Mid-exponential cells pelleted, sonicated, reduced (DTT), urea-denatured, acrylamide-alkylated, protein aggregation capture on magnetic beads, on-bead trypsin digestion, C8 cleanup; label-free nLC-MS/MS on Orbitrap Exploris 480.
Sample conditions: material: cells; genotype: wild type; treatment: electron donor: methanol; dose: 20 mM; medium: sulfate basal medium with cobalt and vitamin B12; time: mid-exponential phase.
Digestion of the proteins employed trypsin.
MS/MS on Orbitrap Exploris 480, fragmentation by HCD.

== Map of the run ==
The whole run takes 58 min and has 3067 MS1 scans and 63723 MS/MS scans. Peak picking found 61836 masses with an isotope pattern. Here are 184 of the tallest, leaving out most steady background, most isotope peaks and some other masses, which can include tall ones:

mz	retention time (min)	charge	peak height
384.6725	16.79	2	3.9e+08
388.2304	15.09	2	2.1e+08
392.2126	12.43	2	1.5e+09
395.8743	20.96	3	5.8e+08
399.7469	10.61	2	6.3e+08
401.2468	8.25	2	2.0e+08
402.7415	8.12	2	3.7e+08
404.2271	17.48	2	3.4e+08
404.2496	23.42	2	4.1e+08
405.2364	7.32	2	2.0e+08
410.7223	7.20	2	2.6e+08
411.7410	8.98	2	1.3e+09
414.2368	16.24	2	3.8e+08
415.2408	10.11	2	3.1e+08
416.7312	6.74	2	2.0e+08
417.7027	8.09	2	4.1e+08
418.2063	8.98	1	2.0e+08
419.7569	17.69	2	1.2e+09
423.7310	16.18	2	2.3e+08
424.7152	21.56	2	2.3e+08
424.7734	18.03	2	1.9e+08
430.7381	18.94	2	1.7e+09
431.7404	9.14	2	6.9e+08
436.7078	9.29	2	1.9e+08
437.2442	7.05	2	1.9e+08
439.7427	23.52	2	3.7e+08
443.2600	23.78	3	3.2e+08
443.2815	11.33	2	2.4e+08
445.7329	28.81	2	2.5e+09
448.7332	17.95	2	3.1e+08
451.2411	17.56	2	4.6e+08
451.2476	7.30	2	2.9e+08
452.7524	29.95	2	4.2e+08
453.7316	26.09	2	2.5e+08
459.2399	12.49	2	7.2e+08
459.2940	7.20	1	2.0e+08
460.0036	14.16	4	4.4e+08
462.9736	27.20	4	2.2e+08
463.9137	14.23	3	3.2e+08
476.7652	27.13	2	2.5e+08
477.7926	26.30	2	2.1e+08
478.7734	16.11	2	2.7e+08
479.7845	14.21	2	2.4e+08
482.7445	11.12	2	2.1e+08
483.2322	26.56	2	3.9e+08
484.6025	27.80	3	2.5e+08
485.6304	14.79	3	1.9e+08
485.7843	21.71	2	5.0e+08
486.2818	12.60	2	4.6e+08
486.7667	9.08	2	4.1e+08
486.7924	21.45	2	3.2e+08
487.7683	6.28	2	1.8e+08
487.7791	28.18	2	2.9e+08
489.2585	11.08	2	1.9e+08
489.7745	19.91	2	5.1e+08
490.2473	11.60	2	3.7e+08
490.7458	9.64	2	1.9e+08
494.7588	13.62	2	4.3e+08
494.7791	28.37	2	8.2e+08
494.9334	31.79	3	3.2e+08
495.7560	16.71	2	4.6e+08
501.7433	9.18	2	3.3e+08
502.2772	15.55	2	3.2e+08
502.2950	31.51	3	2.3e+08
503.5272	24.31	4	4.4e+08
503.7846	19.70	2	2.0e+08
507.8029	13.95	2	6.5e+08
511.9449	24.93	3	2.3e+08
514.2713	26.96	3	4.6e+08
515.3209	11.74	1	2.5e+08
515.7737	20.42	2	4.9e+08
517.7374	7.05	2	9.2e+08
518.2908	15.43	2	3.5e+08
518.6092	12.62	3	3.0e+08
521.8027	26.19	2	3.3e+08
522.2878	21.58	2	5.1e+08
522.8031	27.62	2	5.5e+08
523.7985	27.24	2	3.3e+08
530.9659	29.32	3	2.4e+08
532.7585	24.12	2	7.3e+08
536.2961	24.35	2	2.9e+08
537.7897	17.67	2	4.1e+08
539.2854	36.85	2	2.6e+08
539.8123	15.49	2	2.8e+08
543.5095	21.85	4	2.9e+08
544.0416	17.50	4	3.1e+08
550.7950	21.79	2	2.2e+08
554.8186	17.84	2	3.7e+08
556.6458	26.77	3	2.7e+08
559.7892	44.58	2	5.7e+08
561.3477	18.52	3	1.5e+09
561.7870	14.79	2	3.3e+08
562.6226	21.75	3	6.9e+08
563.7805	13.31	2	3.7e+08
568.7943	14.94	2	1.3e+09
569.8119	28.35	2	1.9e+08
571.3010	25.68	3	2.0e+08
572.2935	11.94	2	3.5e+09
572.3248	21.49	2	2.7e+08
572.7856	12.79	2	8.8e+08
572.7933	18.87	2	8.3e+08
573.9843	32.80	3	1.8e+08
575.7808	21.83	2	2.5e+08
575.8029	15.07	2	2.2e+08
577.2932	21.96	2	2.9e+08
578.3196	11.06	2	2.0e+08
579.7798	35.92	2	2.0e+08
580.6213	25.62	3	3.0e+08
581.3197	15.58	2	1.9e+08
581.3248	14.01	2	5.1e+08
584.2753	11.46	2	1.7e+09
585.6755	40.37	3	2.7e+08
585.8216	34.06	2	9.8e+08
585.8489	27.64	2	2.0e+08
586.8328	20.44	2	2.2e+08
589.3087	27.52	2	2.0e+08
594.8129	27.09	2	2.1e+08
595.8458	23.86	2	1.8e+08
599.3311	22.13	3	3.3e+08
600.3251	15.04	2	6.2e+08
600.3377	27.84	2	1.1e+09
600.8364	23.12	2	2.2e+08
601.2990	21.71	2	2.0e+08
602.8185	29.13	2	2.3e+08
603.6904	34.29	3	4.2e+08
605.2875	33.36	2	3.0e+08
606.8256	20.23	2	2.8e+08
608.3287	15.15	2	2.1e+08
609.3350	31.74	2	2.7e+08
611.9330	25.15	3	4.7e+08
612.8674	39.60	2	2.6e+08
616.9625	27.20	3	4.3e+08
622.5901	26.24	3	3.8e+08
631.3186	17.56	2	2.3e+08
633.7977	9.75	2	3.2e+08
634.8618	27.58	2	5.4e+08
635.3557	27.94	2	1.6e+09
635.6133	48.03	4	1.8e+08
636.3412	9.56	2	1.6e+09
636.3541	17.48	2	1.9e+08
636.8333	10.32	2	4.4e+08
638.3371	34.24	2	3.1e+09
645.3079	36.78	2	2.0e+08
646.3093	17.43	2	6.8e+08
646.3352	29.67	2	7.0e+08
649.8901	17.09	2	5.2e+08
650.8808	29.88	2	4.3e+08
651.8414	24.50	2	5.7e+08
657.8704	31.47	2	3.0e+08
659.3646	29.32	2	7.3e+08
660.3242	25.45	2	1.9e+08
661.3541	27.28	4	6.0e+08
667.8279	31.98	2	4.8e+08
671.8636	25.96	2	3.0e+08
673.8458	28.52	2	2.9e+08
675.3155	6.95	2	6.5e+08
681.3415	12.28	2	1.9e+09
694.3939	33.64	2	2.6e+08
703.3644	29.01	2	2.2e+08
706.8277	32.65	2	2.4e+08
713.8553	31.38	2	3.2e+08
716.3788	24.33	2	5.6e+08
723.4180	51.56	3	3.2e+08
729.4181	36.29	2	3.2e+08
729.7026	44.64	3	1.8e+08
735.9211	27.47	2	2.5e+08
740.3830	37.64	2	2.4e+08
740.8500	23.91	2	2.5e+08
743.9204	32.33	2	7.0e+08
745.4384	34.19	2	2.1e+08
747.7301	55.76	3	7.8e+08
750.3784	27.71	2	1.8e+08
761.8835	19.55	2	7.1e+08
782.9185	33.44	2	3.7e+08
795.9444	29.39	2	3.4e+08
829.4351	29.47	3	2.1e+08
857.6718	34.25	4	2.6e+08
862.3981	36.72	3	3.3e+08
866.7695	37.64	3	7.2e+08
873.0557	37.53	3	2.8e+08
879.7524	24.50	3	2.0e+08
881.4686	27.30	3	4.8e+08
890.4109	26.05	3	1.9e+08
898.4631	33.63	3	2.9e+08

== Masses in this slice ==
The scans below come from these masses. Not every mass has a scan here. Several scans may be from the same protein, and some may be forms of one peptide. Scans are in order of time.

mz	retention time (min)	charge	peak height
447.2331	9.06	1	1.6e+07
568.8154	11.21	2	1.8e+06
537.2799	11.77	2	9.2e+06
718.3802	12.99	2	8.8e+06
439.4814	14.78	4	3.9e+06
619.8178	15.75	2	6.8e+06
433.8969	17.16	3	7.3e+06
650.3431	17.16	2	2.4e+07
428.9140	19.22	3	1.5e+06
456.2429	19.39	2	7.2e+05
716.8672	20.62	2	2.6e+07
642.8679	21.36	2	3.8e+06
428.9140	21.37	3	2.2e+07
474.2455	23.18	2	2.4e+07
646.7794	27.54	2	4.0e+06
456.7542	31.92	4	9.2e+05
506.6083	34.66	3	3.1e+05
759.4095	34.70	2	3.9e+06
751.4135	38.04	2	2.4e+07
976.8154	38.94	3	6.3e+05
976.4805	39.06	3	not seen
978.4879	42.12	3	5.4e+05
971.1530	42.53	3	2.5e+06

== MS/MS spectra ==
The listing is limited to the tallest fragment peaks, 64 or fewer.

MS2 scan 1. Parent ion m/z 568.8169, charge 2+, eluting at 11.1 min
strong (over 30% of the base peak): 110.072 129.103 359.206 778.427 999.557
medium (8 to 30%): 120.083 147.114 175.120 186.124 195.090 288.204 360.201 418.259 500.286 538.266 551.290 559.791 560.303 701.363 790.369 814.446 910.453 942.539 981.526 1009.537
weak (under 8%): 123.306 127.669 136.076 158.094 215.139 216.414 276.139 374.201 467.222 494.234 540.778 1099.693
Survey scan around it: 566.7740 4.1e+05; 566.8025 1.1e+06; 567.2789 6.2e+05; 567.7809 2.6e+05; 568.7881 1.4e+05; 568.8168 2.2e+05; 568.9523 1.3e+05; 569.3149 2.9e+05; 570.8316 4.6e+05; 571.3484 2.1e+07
Hits:
  HGKLNLDPSR, 99%
Protein: Menaquinol oxidoreductase (C3Y92_18540, A0A4P6HUG8, Solidesulfovibrio carbinolicus)
What each peak is: 110.072 (imm(H)); 158.094 (y1-17); 175.120 (y1); 186.124 (int. GK); 195.090 (b2); 359.206 (y3); 418.259 (b4-18); 500.286 (y9(2+)); 560.303 (p-17(2+)); 701.363 (y6); 778.427 (b7); 814.446 (y7); 942.539 (y8); 999.557 (y9)

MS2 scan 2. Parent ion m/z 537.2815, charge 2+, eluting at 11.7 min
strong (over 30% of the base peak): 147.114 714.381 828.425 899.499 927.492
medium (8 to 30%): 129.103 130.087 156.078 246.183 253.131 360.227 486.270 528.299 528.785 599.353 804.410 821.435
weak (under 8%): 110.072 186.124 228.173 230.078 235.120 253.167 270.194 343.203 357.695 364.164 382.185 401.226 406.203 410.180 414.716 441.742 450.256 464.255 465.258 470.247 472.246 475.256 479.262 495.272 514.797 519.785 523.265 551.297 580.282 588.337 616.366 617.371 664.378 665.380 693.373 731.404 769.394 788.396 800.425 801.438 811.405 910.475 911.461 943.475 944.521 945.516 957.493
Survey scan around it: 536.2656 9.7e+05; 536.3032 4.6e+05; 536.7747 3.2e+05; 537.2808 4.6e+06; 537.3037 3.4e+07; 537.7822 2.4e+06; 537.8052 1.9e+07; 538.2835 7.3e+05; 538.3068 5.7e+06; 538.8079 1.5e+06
Hits:
  TGNHLGIQPH, 90%
Protein: Menaquinol oxidoreductase (C3Y92_18540, A0A4P6HUG8, Solidesulfovibrio carbinolicus)
What each peak is: 110.072 (imm(H)); 156.078 (y1); 235.120 (y2-18); 253.131 (y2); 364.164 (y3-17); 382.185 (a4); 401.226 (y7(2+)); 410.180 (b4); 495.272 (a5); 523.265 (b5); 551.297 (y5); 580.282 (b6); 664.378 (y6); 665.380 (a7); 693.373 (b7); 801.438 (y7); 804.410 (b8-17); 821.435 (b8)

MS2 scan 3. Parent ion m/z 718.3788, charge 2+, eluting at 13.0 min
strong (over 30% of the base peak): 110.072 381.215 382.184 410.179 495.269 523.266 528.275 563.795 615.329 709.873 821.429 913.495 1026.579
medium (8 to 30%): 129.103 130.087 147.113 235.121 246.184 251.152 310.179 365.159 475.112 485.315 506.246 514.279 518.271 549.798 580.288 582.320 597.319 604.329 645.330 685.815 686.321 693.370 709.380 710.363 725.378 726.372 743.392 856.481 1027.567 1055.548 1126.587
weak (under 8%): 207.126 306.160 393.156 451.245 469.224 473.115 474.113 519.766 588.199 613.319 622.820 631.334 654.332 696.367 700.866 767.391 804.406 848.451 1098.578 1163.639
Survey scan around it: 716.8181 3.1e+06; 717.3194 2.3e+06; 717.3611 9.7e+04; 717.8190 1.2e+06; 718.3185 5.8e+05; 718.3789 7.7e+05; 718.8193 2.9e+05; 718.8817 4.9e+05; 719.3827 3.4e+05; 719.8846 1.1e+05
Against scan 2, this peptide measures about 362.19 Da heavier. The peaks in common include scan 2's b4, b5, b6, b7 and b8. Moved by the same mass: that scan's y1 to 518.271 (y4 here), y2 to 615.329 (y5 here), y5 to 913.495 (y8 here), y6 to 1026.579 (y9 here), y7 to 1163.639 (y10 here).
Hits:
  TGNHLGIQPHAYK, 99%
Protein: Menaquinol oxidoreductase (C3Y92_18540, A0A4P6HUG8, Solidesulfovibrio carbinolicus)
What each peak is: 110.072 (imm(H)); 129.103 (y1-18); 130.087 (y1-17); 147.113 (y1); 207.126 (int. PH-28); 235.121 (int. PH); 251.152 (int. HL); 306.160 (int. PHA); 310.179 (y2); 381.215 (y3); 382.184 (a4); 393.156 (b4-17); 410.179 (b4); 469.224 (int. PHAY); 495.269 (a5); 506.246 (b5-17); 518.271 (y4); 519.766 (b10-17(2+)); 523.266 (b5); 528.275 (b10(2+)); 563.795 (b11(2+)); 580.288 (b6); 582.320 (y10(2+)); 615.329 (y5); 645.330 (b12(2+)); 693.370 (b7); 709.380 (p-18(2+)); 709.873 (p-17(2+)); 726.372 (y6-17); 743.392 (y6); 804.406 (b8-17); 821.429 (b8); 856.481 (y7); 913.495 (y8); 1026.579 (y9); 1055.548 (b10); 1126.587 (b11); 1163.639 (y10)

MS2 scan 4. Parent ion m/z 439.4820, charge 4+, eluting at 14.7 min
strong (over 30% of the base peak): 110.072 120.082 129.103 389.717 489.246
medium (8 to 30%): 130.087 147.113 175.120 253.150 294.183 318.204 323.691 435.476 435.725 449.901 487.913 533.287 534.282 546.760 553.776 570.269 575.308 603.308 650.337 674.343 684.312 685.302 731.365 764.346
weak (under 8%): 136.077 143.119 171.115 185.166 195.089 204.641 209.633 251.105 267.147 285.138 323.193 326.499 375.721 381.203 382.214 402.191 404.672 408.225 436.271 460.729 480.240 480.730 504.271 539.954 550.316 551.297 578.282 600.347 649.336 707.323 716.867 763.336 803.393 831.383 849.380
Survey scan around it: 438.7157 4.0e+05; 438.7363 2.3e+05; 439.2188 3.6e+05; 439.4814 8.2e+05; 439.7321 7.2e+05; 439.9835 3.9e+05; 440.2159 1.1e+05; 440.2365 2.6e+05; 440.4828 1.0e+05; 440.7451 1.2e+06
Hits:
  HGKLNLDPSRNDNFK, 99%
Protein: Menaquinol oxidoreductase (C3Y92_18540, A0A4P6HUG8, Solidesulfovibrio carbinolicus)
What each peak is: 110.072 (imm(H)); 120.082 (imm(F)); 129.103 (y1-18); 130.087 (y1-17); 147.113 (y1); 195.089 (b2); 209.633 (b4-18(2+)); 267.147 (b5-17(2+)); 294.183 (y2); 323.193 (b6-18(2+)); 323.691 (b6-17(2+)); 326.499 (y8(3+)); 381.203 (b7-17(2+)); 389.717 (b7(2+)); 408.225 (y3); 436.271 (b4); 449.901 (b12(3+)); 480.240 (y8-18(2+)); 480.730 (y8-17(2+)); 487.913 (b13(3+)); 489.246 (y8(2+)); 533.287 (b5-17); 539.954 (y14(3+)); 546.760 (y9(2+)); 550.316 (b5); 551.297 (b10-17(2+)); 570.269 (int. PSRND); 603.308 (y10(2+)); 674.343 (b12(2+)); 684.312 (int. PSRNDN); 716.867 (y12(2+)); 731.365 (b13(2+))

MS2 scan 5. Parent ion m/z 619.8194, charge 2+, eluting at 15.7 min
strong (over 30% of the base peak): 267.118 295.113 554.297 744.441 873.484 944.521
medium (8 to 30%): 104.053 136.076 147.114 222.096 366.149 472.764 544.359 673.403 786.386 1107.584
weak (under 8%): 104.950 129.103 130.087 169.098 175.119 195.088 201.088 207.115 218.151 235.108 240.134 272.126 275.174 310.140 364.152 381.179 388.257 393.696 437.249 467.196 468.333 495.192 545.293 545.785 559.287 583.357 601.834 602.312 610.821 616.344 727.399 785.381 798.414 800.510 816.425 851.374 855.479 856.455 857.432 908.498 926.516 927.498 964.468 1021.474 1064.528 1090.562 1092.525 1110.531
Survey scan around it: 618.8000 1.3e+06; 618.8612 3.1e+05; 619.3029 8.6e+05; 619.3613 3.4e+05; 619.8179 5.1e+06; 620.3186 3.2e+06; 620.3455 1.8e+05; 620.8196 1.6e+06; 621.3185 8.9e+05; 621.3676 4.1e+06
Hits:
  MYAEAERLGAK, 99%
Protein: Menaquinol oxidoreductase (C3Y92_18540, A0A4P6HUG8, Solidesulfovibrio carbinolicus)
What each peak is: 104.053 (imm(M)); 129.103 (y1-18); 130.087 (y1-17); 136.076 (imm(Y)); 147.114 (y1); 201.088 (int. AE); 207.115 (int. YA-28); 218.151 (y2); 235.108 (int. YA); 267.118 (a2); 272.126 (int. AEA); 275.174 (y3); 295.113 (b2); 364.152 (int. YAE); 366.149 (b3); 388.257 (y4); 437.249 (y8(2+)); 467.196 (a4); 472.764 (y9(2+)); 495.192 (b4); 544.359 (y5); 545.293 (y10-18(2+)); 545.785 (y10-17(2+)); 554.297 (y10(2+)); 673.403 (y6); 744.441 (y7); 851.374 (b7); 855.479 (y8-18); 856.455 (y8-17); 873.484 (y8); 926.516 (y9-18); 927.498 (y9-17); 944.521 (y9); 964.468 (b8); 1021.474 (b9); 1064.528 (a10); 1090.562 (y10-17); 1092.525 (b10); 1107.584 (y10)

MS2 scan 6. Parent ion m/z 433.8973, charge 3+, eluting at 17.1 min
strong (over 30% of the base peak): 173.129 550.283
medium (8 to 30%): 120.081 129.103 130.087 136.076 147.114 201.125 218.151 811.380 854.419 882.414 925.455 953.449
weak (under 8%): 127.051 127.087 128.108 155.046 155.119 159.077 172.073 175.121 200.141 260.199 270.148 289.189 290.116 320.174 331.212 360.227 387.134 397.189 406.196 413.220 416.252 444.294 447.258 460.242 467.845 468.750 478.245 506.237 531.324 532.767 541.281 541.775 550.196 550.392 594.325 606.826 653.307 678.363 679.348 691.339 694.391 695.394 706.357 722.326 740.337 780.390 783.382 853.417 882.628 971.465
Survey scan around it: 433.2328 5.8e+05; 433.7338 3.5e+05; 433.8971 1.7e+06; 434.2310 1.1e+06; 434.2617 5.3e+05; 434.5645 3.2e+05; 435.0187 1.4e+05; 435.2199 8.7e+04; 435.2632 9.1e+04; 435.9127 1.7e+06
Hits:
  SIYRGEFSAAAK, 99%
Protein: Menaquinol oxidoreductase (C3Y92_18540, A0A4P6HUG8, Solidesulfovibrio carbinolicus)
What each peak is: 120.081 (imm(F)); 129.103 (y1-18); 130.087 (y1-17); 136.076 (imm(Y)); 147.114 (y1); 159.077 (int. SA); 173.129 (a2); 200.141 (y2-18); 201.125 (b2); 218.151 (y2); 289.189 (y3); 320.174 (int. YR); 360.227 (y4); 447.258 (y5); 460.242 (y9-17(2+)); 468.750 (y9(2+)); 506.237 (int. YRGE); 532.767 (b10-18(2+)); 541.281 (y10-18(2+)); 541.775 (b10(2+)); 550.283 (y10(2+)); 594.325 (y6); 606.826 (y11(2+)); 678.363 (a6); 706.357 (b6); 780.390 (y8)

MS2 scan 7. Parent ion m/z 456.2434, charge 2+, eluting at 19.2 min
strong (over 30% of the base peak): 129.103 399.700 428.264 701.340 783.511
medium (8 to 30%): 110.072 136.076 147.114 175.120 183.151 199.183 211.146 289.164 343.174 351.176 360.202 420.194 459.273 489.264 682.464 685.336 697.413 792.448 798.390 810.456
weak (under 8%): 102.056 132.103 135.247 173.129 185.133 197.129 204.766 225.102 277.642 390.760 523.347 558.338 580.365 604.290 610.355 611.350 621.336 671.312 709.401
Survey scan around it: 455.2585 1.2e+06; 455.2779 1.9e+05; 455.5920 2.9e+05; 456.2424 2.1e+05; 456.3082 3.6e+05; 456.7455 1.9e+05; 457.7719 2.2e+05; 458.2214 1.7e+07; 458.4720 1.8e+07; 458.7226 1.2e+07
Hits:
  LPPDWQR, 98%
Protein: Menaquinol oxidoreductase (C3Y92_18540, A0A4P6HUG8, Solidesulfovibrio carbinolicus)
What each peak is: 175.120 (y1); 183.151 (a2); 211.146 (b2); 351.176 (y5(2+)); 399.700 (y6(2+)); 489.264 (y3); 604.290 (y4); 701.340 (y5); 798.390 (y6)

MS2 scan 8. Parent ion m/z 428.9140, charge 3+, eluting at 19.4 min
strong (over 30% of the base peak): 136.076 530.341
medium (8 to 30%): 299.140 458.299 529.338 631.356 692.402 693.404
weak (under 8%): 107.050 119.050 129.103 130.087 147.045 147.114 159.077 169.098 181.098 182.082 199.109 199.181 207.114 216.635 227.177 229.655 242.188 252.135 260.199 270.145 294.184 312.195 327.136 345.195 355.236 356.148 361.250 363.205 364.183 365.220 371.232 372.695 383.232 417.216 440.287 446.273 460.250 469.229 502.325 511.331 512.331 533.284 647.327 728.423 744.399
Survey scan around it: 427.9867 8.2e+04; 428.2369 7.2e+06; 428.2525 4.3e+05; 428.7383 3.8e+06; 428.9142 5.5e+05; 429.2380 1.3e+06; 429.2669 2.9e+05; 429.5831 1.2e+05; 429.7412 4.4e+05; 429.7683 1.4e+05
Hits:
  AKYPPPEELIK, 99%
Protein: Menaquinol oxidoreductase (C3Y92_18540, A0A4P6HUG8, Solidesulfovibrio carbinolicus)
What each peak is: 129.103 (y1-18); 130.087 (y1-17); 136.076 (imm(Y)); 147.114 (y1); 242.188 (y2-18); 260.199 (y2); 345.195 (b3-18); 356.148 (int. PEE); 363.205 (b3); 469.229 (int. PEEL); 502.325 (y4); 728.423 (y6)
Likely co-fragmented peptide: YYAPTLK/2 at m/z 428.24, with 327.136 (b2); 361.250 (y3); 458.299 (y4); 529.338 (y5); 692.402 (y6)

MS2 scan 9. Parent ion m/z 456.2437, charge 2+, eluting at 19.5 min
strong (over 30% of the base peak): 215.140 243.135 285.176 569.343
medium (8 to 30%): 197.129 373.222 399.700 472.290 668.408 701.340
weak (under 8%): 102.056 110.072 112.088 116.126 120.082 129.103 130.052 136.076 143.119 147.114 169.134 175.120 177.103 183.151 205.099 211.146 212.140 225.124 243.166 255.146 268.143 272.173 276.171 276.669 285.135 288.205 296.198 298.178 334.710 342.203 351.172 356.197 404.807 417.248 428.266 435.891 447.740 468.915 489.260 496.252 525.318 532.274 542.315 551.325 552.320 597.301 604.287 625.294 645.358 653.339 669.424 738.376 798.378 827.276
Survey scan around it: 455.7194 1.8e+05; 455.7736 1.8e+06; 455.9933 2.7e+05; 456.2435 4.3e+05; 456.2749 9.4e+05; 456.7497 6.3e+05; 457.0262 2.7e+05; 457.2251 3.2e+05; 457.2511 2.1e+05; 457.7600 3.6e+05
Same precursor as scan 7 and at about the same time. The peaks in common include scan 7's b2, y1, y3, y4, y5, y5(2+) and y6(2+).
Hits:
  LPPDWQR, 95%
Protein: Menaquinol oxidoreductase (C3Y92_18540, A0A4P6HUG8, Solidesulfovibrio carbinolicus)
What each peak is: 112.088 (imm(R-17)); 175.120 (y1); 183.151 (a2); 211.146 (b2); 351.172 (y5(2+)); 399.700 (y6(2+)); 489.260 (y3); 604.287 (y4); 701.340 (y5)

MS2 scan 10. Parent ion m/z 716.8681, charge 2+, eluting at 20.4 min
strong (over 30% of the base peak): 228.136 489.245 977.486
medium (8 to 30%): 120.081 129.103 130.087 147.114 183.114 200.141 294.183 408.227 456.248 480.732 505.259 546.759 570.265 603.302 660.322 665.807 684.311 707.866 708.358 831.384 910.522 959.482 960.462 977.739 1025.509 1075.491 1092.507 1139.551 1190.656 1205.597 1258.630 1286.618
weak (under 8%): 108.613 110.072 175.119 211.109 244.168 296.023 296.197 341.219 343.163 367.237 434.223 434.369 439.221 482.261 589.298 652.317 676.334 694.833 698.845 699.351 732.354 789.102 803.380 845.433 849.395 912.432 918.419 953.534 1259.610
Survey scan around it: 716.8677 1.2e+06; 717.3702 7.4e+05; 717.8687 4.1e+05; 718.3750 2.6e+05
Relative to scan 4, the neutral mass is about 322.18 Da lighter. Shared peaks include that scan's y1, y2, y3, y8(2+), y9(2+) and y10(2+). Moved by the same mass: scan 4's b5 to 228.136 (b2 here).
Hits:
  LNLDPSRNDNFK, 99%
Protein: Menaquinol oxidoreductase (C3Y92_18540, A0A4P6HUG8, Solidesulfovibrio carbinolicus)
What each peak is: 120.081 (imm(F)); 129.103 (y1-18); 130.087 (y1-17); 147.114 (y1); 200.141 (a2); 211.109 (b2-17); 228.136 (b2); 294.183 (y2); 341.219 (b3); 343.163 (int. NLD); 408.227 (y3); 439.221 (b4-17); 456.248 (b4); 480.732 (y8-17(2+)); 489.245 (y8(2+)); 546.759 (y9(2+)); 570.265 (int. PSRND); 603.302 (y10(2+)); 660.322 (y11(2+)); 684.311 (int. PSRNDN); 707.866 (p-18(2+)); 708.358 (p-17(2+)); 959.482 (y8-18); 960.462 (y8-17); 977.486 (y8); 1025.509 (b9); 1075.491 (y9-17); 1092.507 (y9); 1139.551 (b10); 1205.597 (y10); 1258.630 (a11); 1286.618 (b11)

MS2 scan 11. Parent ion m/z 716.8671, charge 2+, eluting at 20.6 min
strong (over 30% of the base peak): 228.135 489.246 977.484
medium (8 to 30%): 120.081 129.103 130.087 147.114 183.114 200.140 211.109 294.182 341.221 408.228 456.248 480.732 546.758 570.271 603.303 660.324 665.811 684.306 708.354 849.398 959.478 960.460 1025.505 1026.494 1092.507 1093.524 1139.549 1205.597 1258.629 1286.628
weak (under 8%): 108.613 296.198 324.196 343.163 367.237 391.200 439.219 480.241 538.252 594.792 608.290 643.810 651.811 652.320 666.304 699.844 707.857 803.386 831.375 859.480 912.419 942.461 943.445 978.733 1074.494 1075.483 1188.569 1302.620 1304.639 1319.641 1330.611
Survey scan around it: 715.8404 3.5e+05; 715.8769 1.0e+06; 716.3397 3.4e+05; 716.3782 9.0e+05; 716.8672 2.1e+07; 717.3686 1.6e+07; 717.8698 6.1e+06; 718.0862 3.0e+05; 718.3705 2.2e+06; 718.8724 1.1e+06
The same precursor as scan 10 and at about the same time. Shared peaks include that scan's y3, y8, y8(2+), y9, y9(2+), y10, y10(2+) and y11(2+).
Hits:
  LNLDPSRNDNFK, 99%
Protein: Menaquinol oxidoreductase (C3Y92_18540, A0A4P6HUG8, Solidesulfovibrio carbinolicus)
What each peak is: 120.081 (imm(F)); 129.103 (y1-18); 130.087 (y1-17); 147.114 (y1); 200.140 (a2); 211.109 (b2-17); 228.135 (b2); 294.182 (y2); 324.196 (b3-17); 341.221 (b3); 343.163 (int. NLD); 391.200 (y3-17); 408.228 (y3); 439.219 (b4-17); 456.248 (b4); 480.241 (y8-18(2+)); 480.732 (y8-17(2+)); 489.246 (y8(2+)); 538.252 (y9-17(2+)); 546.758 (y9(2+)); 570.271 (b10(2+)); 594.792 (y10-17(2+)); 603.303 (y10(2+)); 643.810 (b11(2+)); 651.811 (y11-17(2+)); 660.324 (y11(2+)); 684.306 (int. PSRNDN); 707.857 (p-18(2+)); 708.354 (p-17(2+)); 959.478 (y8-18); 960.460 (y8-17); 977.484 (y8); 1025.505 (b9); 1074.494 (y9-18); 1075.483 (y9-17); 1092.507 (y9); 1139.549 (b10); 1188.569 (y10-17); 1205.597 (y10); 1258.629 (a11); 1286.628 (b11); 1302.620 (y11-17); 1319.641 (y11)

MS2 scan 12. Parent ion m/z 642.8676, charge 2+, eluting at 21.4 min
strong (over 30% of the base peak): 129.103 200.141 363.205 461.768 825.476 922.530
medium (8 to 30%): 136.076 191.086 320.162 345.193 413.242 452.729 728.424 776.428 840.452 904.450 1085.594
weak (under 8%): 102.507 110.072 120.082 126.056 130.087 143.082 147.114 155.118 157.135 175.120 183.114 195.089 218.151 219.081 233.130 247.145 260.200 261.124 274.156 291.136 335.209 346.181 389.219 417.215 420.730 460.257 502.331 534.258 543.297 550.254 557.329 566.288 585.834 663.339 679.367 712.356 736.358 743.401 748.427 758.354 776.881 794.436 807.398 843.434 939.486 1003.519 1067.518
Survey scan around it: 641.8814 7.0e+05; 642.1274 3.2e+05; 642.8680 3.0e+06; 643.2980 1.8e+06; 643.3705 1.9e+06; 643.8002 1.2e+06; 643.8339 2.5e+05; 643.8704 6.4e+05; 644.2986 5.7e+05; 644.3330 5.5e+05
Same neutral mass as scan 8, in a different charge state, but 2 min later. Shared peaks include that scan's b3, y1, y2, y4 and y6.
Hits:
  AKYPPPEELIK, 99%
Protein: Menaquinol oxidoreductase (C3Y92_18540, A0A4P6HUG8, Solidesulfovibrio carbinolicus)
What each peak is: 129.103 (y1-18); 130.087 (y1-17); 136.076 (imm(Y)); 147.114 (y1); 183.114 (b2-17); 200.141 (b2); 233.130 (int. YP-28); 260.200 (y2); 261.124 (int. YP); 335.209 (a3); 345.193 (b3-18); 346.181 (b3-17); 363.205 (b3); 389.219 (int. KYP); 413.242 (y7(2+)); 460.257 (b4); 461.768 (y8(2+)); 502.331 (y4); 543.297 (y9(2+)); 550.254 (int. PPPEE); 566.288 (int. PPEEL); 663.339 (int. PPPEEL); 679.367 (int. PPEELI); 728.424 (y6); 825.476 (y7); 922.530 (y8); 1085.594 (y9)
Likely co-fragmented peptide: SMYPAM[Oxidation]IEEAK/2 at m/z 643.30, with 218.151 (y2); 219.081 (b2); 736.358 (y6); 807.398 (y7); 904.450 (y8); 1067.518 (y9)

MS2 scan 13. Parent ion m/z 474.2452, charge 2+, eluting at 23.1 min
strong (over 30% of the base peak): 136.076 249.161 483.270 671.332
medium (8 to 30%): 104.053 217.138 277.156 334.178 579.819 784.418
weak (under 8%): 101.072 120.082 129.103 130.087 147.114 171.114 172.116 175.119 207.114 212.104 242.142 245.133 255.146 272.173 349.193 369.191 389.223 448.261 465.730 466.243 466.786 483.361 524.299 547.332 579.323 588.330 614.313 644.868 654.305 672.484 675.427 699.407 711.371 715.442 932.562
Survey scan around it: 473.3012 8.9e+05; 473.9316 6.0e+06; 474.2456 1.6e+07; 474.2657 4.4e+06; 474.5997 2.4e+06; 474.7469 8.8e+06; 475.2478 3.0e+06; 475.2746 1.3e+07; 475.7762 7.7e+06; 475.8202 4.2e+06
Hits:
  YLGMPNPR, 99%
Protein: Menaquinol oxidoreductase (C3Y92_18540, A0A4P6HUG8, Solidesulfovibrio carbinolicus)
What each peak is: 104.053 (imm(M)); 136.076 (imm(Y)); 171.114 (int. LG); 175.119 (y1); 212.104 (int. PN); 242.142 (y4(2+)); 249.161 (a2); 255.146 (y2-17); 272.173 (y2); 277.156 (b2); 334.178 (b3); 369.191 (y3-17); 465.730 (p-17(2+)); 466.243 (y4-17); 483.270 (y4); 614.313 (y5); 654.305 (y6-17); 671.332 (y6); 784.418 (y7)
Likely co-fragmented peptide: MIQDSGLKVVAMK/3 at m/z 473.93, with 147.114 (y1); 245.133 (b2); 349.193 (y3); 448.261 (y4); 547.332 (y5); 675.427 (y6); 932.562 (y9)

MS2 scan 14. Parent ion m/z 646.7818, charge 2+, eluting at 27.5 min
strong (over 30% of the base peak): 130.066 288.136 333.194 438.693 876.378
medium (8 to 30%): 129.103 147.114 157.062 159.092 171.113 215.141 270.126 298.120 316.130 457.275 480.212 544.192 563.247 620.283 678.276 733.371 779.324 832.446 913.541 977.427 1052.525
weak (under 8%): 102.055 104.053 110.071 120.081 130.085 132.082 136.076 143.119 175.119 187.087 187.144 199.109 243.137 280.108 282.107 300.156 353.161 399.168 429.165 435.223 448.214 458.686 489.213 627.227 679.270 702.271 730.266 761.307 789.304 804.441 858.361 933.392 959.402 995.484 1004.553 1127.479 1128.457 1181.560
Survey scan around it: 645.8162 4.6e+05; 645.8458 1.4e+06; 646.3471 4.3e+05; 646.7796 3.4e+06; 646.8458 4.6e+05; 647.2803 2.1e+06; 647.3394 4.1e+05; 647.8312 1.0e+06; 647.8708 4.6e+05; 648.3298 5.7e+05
Hits:
  EWTPTDDDWK, 99%
Protein: Menaquinol oxidoreductase (C3Y92_18540, A0A4P6HUG8, Solidesulfovibrio carbinolicus)
What each peak is: 102.055 (a1); 129.103 (y1-18); 130.085 (y1-17); 147.114 (y1); 159.092 (imm(W)); 171.113 (int. TP-28); 199.109 (int. TP); 288.136 (a2); 298.120 (b2-18); 300.156 (int. TPT); 316.130 (b2); 333.194 (y2); 399.168 (b3-18); 429.165 (int. PTDD); 438.693 (y7(2+)); 480.212 (y8-18(2+)); 489.213 (y8(2+)); 544.192 (int. PTDDD); 563.247 (y4); 678.276 (y5); 761.307 (y6-18); 779.324 (y6); 858.361 (y7-18); 876.378 (y7); 977.427 (y8)

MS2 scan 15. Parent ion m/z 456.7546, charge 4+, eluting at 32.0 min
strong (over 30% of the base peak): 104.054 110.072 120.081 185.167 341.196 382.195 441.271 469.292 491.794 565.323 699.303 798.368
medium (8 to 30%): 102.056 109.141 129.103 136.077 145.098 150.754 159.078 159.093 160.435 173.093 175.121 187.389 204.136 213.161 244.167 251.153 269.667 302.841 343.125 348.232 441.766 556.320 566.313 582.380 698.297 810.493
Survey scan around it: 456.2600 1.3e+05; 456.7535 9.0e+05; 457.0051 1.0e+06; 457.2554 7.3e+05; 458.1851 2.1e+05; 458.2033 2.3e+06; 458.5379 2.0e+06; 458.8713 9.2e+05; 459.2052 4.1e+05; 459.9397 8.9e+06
Hits:
  MLHIAEFTADLIKHGK, 99%
Protein: Menaquinol oxidoreductase (C3Y92_18540, A0A4P6HUG8, Solidesulfovibrio carbinolicus)
What each peak is: 102.056 (imm(E)); 104.054 (imm(M)); 110.072 (imm(H)); 120.081 (imm(F)); 129.103 (y1-18); 145.098 (int. TA-28); 173.093 (int. TA); 204.136 (y2); 251.153 (int. LH); 341.196 (y3); 348.232 (y6(2+)); 382.195 (b3); 441.271 (y8(2+)); 469.292 (y4); 491.794 (y9(2+)); 556.320 (y10-18(2+)); 565.323 (y10(2+)); 566.313 (b5); 582.380 (y5); 810.493 (y7)

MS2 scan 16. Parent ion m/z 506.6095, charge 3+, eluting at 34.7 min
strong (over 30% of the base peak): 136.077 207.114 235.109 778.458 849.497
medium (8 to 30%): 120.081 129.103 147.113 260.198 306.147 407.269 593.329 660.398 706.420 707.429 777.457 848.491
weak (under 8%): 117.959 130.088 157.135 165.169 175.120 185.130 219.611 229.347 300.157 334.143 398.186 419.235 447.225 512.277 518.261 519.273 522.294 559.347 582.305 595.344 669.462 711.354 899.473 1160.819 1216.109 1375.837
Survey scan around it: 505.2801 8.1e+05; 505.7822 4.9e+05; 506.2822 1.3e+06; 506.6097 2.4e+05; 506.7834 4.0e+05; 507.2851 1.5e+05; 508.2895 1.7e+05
Hits:
  M[Oxidation]LHIAEFTADLIK, 90%
Protein: Menaquinol oxidoreductase (C3Y92_18540, A0A4P6HUG8, Solidesulfovibrio carbinolicus)
What each peak is: 120.081 (imm(F)); 129.103 (y1-18); 130.088 (y1-17); 147.113 (y1); 260.198 (y2); 398.186 (b3); 559.347 (y5); 582.305 (b5); 660.398 (y6); 711.354 (b6)
Likely co-fragmented peptide: YAAIADFLK/2 at m/z 506.28, with 235.109 (b2); 306.147 (b3); 407.269 (y3); 522.294 (y4); 593.329 (y5); 706.420 (y6); 777.457 (y7); 848.491 (y8)

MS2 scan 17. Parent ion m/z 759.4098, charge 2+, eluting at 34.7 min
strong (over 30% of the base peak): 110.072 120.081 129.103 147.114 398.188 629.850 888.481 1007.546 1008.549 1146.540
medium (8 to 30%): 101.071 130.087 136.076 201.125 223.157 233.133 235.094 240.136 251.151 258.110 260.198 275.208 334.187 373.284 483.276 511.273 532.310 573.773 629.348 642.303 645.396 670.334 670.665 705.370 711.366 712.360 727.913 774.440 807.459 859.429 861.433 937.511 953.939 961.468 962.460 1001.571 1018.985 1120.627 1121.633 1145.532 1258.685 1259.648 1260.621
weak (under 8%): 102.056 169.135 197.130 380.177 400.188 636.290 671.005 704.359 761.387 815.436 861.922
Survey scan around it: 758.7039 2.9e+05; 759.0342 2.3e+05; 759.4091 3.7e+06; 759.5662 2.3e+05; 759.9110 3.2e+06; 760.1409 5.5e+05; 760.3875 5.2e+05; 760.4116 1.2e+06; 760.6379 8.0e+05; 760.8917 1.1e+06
Same neutral mass as scan 16, in a different charge state and at about the same time. Recurring here: scan 16's b3, y1 and y2.
Hits:
  M[Oxidation]LHIAEFTADLIK, 99%
Protein: Menaquinol oxidoreductase (C3Y92_18540, A0A4P6HUG8, Solidesulfovibrio carbinolicus)
What each peak is: 102.056 (imm(E)); 110.072 (imm(H)); 120.081 (imm(F)); 129.103 (y1-18); 130.087 (y1-17); 147.114 (y1); 197.130 (b2-64); 233.133 (a2); 260.198 (y2); 334.187 (b3-64); 373.284 (y3); 380.177 (b3-18); 398.188 (b3); 483.276 (a4); 511.273 (b4); 629.348 (y11(2+)); 807.459 (y7); 1007.546 (y9); 1120.627 (y10); 1145.532 (b10)

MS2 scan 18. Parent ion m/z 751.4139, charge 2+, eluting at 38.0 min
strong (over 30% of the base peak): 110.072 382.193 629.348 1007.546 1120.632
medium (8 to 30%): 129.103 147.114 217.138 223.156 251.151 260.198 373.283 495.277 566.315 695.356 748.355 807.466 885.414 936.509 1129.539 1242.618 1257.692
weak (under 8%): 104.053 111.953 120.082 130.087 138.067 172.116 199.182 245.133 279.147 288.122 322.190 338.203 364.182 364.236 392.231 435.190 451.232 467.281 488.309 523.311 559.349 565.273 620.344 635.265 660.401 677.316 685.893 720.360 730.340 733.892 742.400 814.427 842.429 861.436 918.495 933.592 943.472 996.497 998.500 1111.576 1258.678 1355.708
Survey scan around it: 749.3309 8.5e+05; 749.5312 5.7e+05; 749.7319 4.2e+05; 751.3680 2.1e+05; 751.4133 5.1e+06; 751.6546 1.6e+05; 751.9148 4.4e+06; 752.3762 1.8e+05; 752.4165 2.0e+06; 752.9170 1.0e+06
Against scan 17, this peptide measures about 15.99 Da lighter. Recurring here: scan 17's y1, y2, y3, y7, y9, y10 and y11(2+). Moved by the same mass: that scan's b3 to 382.193, b4 to 495.277, b10 to 1129.539.
Hits:
  MLHIAEFTADLIK, 99%
Protein: Menaquinol oxidoreductase (C3Y92_18540, A0A4P6HUG8, Solidesulfovibrio carbinolicus)
What each peak is: 104.053 (imm(M)); 110.072 (imm(H)); 120.082 (imm(F)); 129.103 (y1-18); 130.087 (y1-17); 147.114 (y1); 217.138 (a2); 223.156 (int. LH-28); 245.133 (b2); 251.151 (int. LH); 260.198 (y2); 288.122 (int. TAD); 322.190 (y6-17(2+)); 364.182 (b3-18); 364.236 (int. LHI); 373.283 (y3); 382.193 (b3); 435.190 (int. FTAD); 451.232 (int. HIAE); 467.281 (a4); 488.309 (y4); 495.277 (b4); 559.349 (y5); 565.273 (b10(2+)); 566.315 (b5); 620.344 (y11-18(2+)); 629.348 (y11(2+)); 660.401 (y6); 685.893 (y12(2+)); 695.356 (b6); 742.400 (p-18(2+)); 807.466 (y7); 814.427 (a7); 842.429 (b7); 918.495 (y8-18); 936.509 (y8); 943.472 (b8); 996.497 (b9-18); 1007.546 (y9); 1120.632 (y10); 1129.539 (b10); 1242.618 (b11); 1257.692 (y11); 1355.708 (b12)

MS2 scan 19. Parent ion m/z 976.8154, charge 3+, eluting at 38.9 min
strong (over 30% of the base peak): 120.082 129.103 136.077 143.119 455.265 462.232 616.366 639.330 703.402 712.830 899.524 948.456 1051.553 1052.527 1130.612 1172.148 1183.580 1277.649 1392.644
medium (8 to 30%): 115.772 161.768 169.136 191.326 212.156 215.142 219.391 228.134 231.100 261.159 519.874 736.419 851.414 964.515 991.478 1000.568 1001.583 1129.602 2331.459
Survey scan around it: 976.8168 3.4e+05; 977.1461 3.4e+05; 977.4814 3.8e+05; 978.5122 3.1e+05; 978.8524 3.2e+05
Hits:
  VINQYM[Oxidation]STMNGPADFLETPVSPITGTK with an M+1 precursor, 20%
  VINQYMSTM[Oxidation]NGPADFLETPVSPITGTK with an M+1 precursor, 20%
  VINQYM[Oxidation]STMN[Deamidated]GPADFLETPVSPITGTK, 20%
Protein: Menaquinol oxidoreductase (C3Y92_18540, A0A4P6HUG8, Solidesulfovibrio carbinolicus), if the peptide is right
What each peak is, taking the likeliest candidate: 120.082 (imm(F)); 129.103 (y1-18); 136.077 (imm(Y)); 455.265 (b4); 616.366 (y6); 703.402 (y7); 899.524 (y9); 1000.568 (y10); 1129.602 (y11); 1130.612 (y11 iso1)

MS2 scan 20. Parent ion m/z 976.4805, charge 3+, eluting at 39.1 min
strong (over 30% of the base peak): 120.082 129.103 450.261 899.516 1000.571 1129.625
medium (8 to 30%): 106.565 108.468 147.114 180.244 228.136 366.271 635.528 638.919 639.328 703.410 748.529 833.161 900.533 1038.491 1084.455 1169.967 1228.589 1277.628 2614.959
Hits:
  VINQYM[Oxidation]STMNGPADFLETPVSPITGTK, 30%
  VINQYMSTM[Oxidation]NGPADFLETPVSPITGTK, 25%
Protein: Menaquinol oxidoreductase (C3Y92_18540, A0A4P6HUG8, Solidesulfovibrio carbinolicus), if the peptide is right
What each peak is, taking the likeliest candidate: 120.082 (imm(F)); 129.103 (y1-18); 147.114 (y1); 228.136 (int. IN); 450.261 (y9(2+)); 703.410 (y7); 899.516 (y9); 1000.571 (y10); 1129.625 (y11); 1228.589 (y23-17(2+))

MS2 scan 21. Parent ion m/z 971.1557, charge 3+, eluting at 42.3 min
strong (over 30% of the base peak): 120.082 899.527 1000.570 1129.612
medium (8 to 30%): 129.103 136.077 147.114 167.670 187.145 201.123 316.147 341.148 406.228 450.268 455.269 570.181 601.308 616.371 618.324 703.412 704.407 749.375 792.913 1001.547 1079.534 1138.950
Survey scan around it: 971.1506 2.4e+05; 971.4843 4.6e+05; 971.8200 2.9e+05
Hits:
  VINQYMSTMNGPADFLETPVSPITGTK, 90%
Protein: Menaquinol oxidoreductase (C3Y92_18540, A0A4P6HUG8, Solidesulfovibrio carbinolicus)
What each peak is: 120.082 (imm(F)); 129.103 (y1-18); 136.077 (imm(Y)); 147.114 (y1); 341.148 (int. GPAD); 406.228 (y4); 450.268 (y9(2+)); 455.269 (b4); 601.308 (b5-17); 616.371 (y6); 618.324 (b5); 703.412 (y7); 749.375 (b6); 899.527 (y9); 1000.570 (y10); 1129.612 (y11)

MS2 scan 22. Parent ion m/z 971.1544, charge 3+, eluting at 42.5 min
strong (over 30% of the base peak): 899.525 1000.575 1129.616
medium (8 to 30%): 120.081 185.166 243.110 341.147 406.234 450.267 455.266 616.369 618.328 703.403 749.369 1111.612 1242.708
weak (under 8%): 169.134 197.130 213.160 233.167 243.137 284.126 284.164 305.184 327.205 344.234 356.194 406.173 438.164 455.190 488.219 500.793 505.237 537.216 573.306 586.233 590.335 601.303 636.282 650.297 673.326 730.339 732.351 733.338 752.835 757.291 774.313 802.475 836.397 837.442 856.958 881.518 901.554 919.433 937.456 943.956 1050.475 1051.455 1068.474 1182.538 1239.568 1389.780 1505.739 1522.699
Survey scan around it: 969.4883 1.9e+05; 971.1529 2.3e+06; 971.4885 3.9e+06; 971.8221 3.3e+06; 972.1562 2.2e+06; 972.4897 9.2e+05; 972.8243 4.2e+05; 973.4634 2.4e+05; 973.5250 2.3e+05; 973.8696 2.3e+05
The same precursor as scan 21 and at about the same time. The peaks in common include scan 21's b6, y4, y6, y7, y9, y9(2+), y10 and y11.
Hits:
  VINQYMSTMNGPADFLETPVSPITGTK, 99%
Protein: Menaquinol oxidoreductase (C3Y92_18540, A0A4P6HUG8, Solidesulfovibrio carbinolicus)
What each peak is: 120.081 (imm(F)); 169.134 (int. PV-28); 185.166 (a2); 197.130 (int. PV); 213.160 (b2); 243.110 (int. NQ); 243.137 (int. LE); 284.126 (int. PAD); 284.164 (int. PVS); 305.184 (y3); 327.205 (b3); 341.147 (int. GPAD); 356.194 (int. INQ); 406.173 (int. NQY); 406.234 (y4); 450.267 (y9(2+)); 455.266 (b4); 500.793 (y10(2+)); 537.216 (int. NQYM); 590.335 (a5); 601.303 (b5-17); 616.369 (y6); 618.328 (b5); 673.326 (int. PADFLE); 703.403 (y7); 732.351 (b6-17); 749.369 (b6); 802.475 (y8); 836.397 (b7); 856.958 (y17-17(2+)); 881.518 (y9-18); 899.525 (y9); 919.433 (b8-18); 937.456 (b8); 1000.575 (y10); 1050.475 (b9-18); 1051.455 (b9-17); 1111.612 (y11-18); 1129.616 (y11); 1182.538 (b10); 1239.568 (b11); 1242.708 (y12); 1389.780 (y13); 1522.699 (b14)

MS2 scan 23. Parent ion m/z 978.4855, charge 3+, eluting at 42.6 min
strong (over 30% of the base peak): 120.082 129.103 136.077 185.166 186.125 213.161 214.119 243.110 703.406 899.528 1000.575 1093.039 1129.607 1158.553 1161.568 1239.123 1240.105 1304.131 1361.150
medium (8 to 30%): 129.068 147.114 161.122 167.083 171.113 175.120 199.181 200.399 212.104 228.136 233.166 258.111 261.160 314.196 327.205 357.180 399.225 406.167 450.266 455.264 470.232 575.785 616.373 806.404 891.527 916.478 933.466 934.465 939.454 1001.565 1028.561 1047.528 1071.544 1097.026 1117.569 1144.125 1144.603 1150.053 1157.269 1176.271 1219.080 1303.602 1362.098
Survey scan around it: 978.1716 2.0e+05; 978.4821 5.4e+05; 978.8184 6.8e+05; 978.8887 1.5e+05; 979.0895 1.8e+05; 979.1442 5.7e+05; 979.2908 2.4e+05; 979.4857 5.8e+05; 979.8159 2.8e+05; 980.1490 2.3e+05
Hits:
  VINQYMSTMNGPADFLETPVSPITGTK and a sodium ion in place of a proton (+21.982 Da), position not fixed by the fragments, 40%
Protein: Menaquinol oxidoreductase (C3Y92_18540, A0A4P6HUG8, Solidesulfovibrio carbinolicus), if the peptide is right
What each peak is: 120.082 (imm(F)); 129.103 (y1-18); 136.077 (imm(Y)); 147.114 (y1); 185.166 (a2); 213.161 (b2); 228.136 (int. IN); 233.166 (int. FL-28); 243.110 (int. NQ); 261.160 (int. FL); 327.205 (b3); 399.225 (int. SPIT); 450.266 (y9(2+)); 455.264 (b4); 616.373 (y6); 703.406 (y7); 899.528 (y9); 933.466 (y18(2+)); 1000.575 (y10); 1093.039 (y21(2+)); 1129.607 (y11); 1150.053 (y22-17(2+)); 1158.553 (y22(2+)); 1240.105 (y23(2+)); 1304.131 (y24(2+)); 1361.150 (y25(2+))

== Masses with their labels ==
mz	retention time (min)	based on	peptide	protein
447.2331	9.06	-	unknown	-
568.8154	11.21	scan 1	HGKLNLDPSR	Menaquinol oxidoreductase (A0A4P6HUG8)
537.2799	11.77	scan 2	TGNHLGIQPH	Menaquinol oxidoreductase (A0A4P6HUG8)
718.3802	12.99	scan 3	TGNHLGIQPHAYK	Menaquinol oxidoreductase (A0A4P6HUG8)
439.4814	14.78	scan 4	HGKLNLDPSRNDNFK	Menaquinol oxidoreductase (A0A4P6HUG8)
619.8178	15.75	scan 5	MYAEAERLGAK	Menaquinol oxidoreductase (A0A4P6HUG8)
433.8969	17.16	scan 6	SIYRGEFSAAAK	Menaquinol oxidoreductase (A0A4P6HUG8)
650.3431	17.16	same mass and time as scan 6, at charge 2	SIYRGEFSAAAK	Menaquinol oxidoreductase (A0A4P6HUG8)
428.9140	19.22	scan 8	AKYPPPEELIK	Menaquinol oxidoreductase (A0A4P6HUG8)
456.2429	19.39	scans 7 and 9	LPPDWQR	Menaquinol oxidoreductase (A0A4P6HUG8)
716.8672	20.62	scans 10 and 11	LNLDPSRNDNFK	Menaquinol oxidoreductase (A0A4P6HUG8)
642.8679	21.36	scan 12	AKYPPPEELIK	Menaquinol oxidoreductase (A0A4P6HUG8)
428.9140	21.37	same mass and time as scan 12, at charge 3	AKYPPPEELIK	Menaquinol oxidoreductase (A0A4P6HUG8)
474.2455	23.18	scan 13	YLGMPNPR	Menaquinol oxidoreductase (A0A4P6HUG8)
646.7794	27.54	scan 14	EWTPTDDDWK	Menaquinol oxidoreductase (A0A4P6HUG8)
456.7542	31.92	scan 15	MLHIAEFTADLIKHGK	Menaquinol oxidoreductase (A0A4P6HUG8)
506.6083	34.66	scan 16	M[Oxidation]LHIAEFTADLIK	Menaquinol oxidoreductase (A0A4P6HUG8)
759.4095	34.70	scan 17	M[Oxidation]LHIAEFTADLIK	Menaquinol oxidoreductase (A0A4P6HUG8)
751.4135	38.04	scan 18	MLHIAEFTADLIK	Menaquinol oxidoreductase (A0A4P6HUG8)
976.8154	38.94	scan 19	VINQYM[Oxidation]STMNGPADFLETPVSPITGTK with an M+1 precursor (only a guess)	Menaquinol oxidoreductase (A0A4P6HUG8), if the peptide is right
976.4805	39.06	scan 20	VINQYM[Oxidation]STMNGPADFLETPVSPITGTK (only a guess)	Menaquinol oxidoreductase (A0A4P6HUG8), if the peptide is right
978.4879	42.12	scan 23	VINQYMSTMNGPADFLETPVSPITGTK, carrying a sodium ion in place of a proton (+21.982 Da) at an undetermined site (only a guess)	Menaquinol oxidoreductase (A0A4P6HUG8), if the peptide is right
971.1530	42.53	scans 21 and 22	VINQYMSTMNGPADFLETPVSPITGTK	Menaquinol oxidoreductase (A0A4P6HUG8)

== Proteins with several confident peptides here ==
- Scans 1, 2, 3, 4, 5, 6, 7, 8, 9, 10, 11, 12, 13, 14, 15, 16, 17, 18, 21 and 22: 14 peptides of Menaquinol oxidoreductase (C3Y92_18540, A0A4P6HUG8, Solidesulfovibrio carbinolicus). These scans cover residues 2-12, 45-69, 124-135, 208-220, 309-319, 332-358 and 367-394 of its 537 residues. Scans 19, 20 and 23 may belong here too.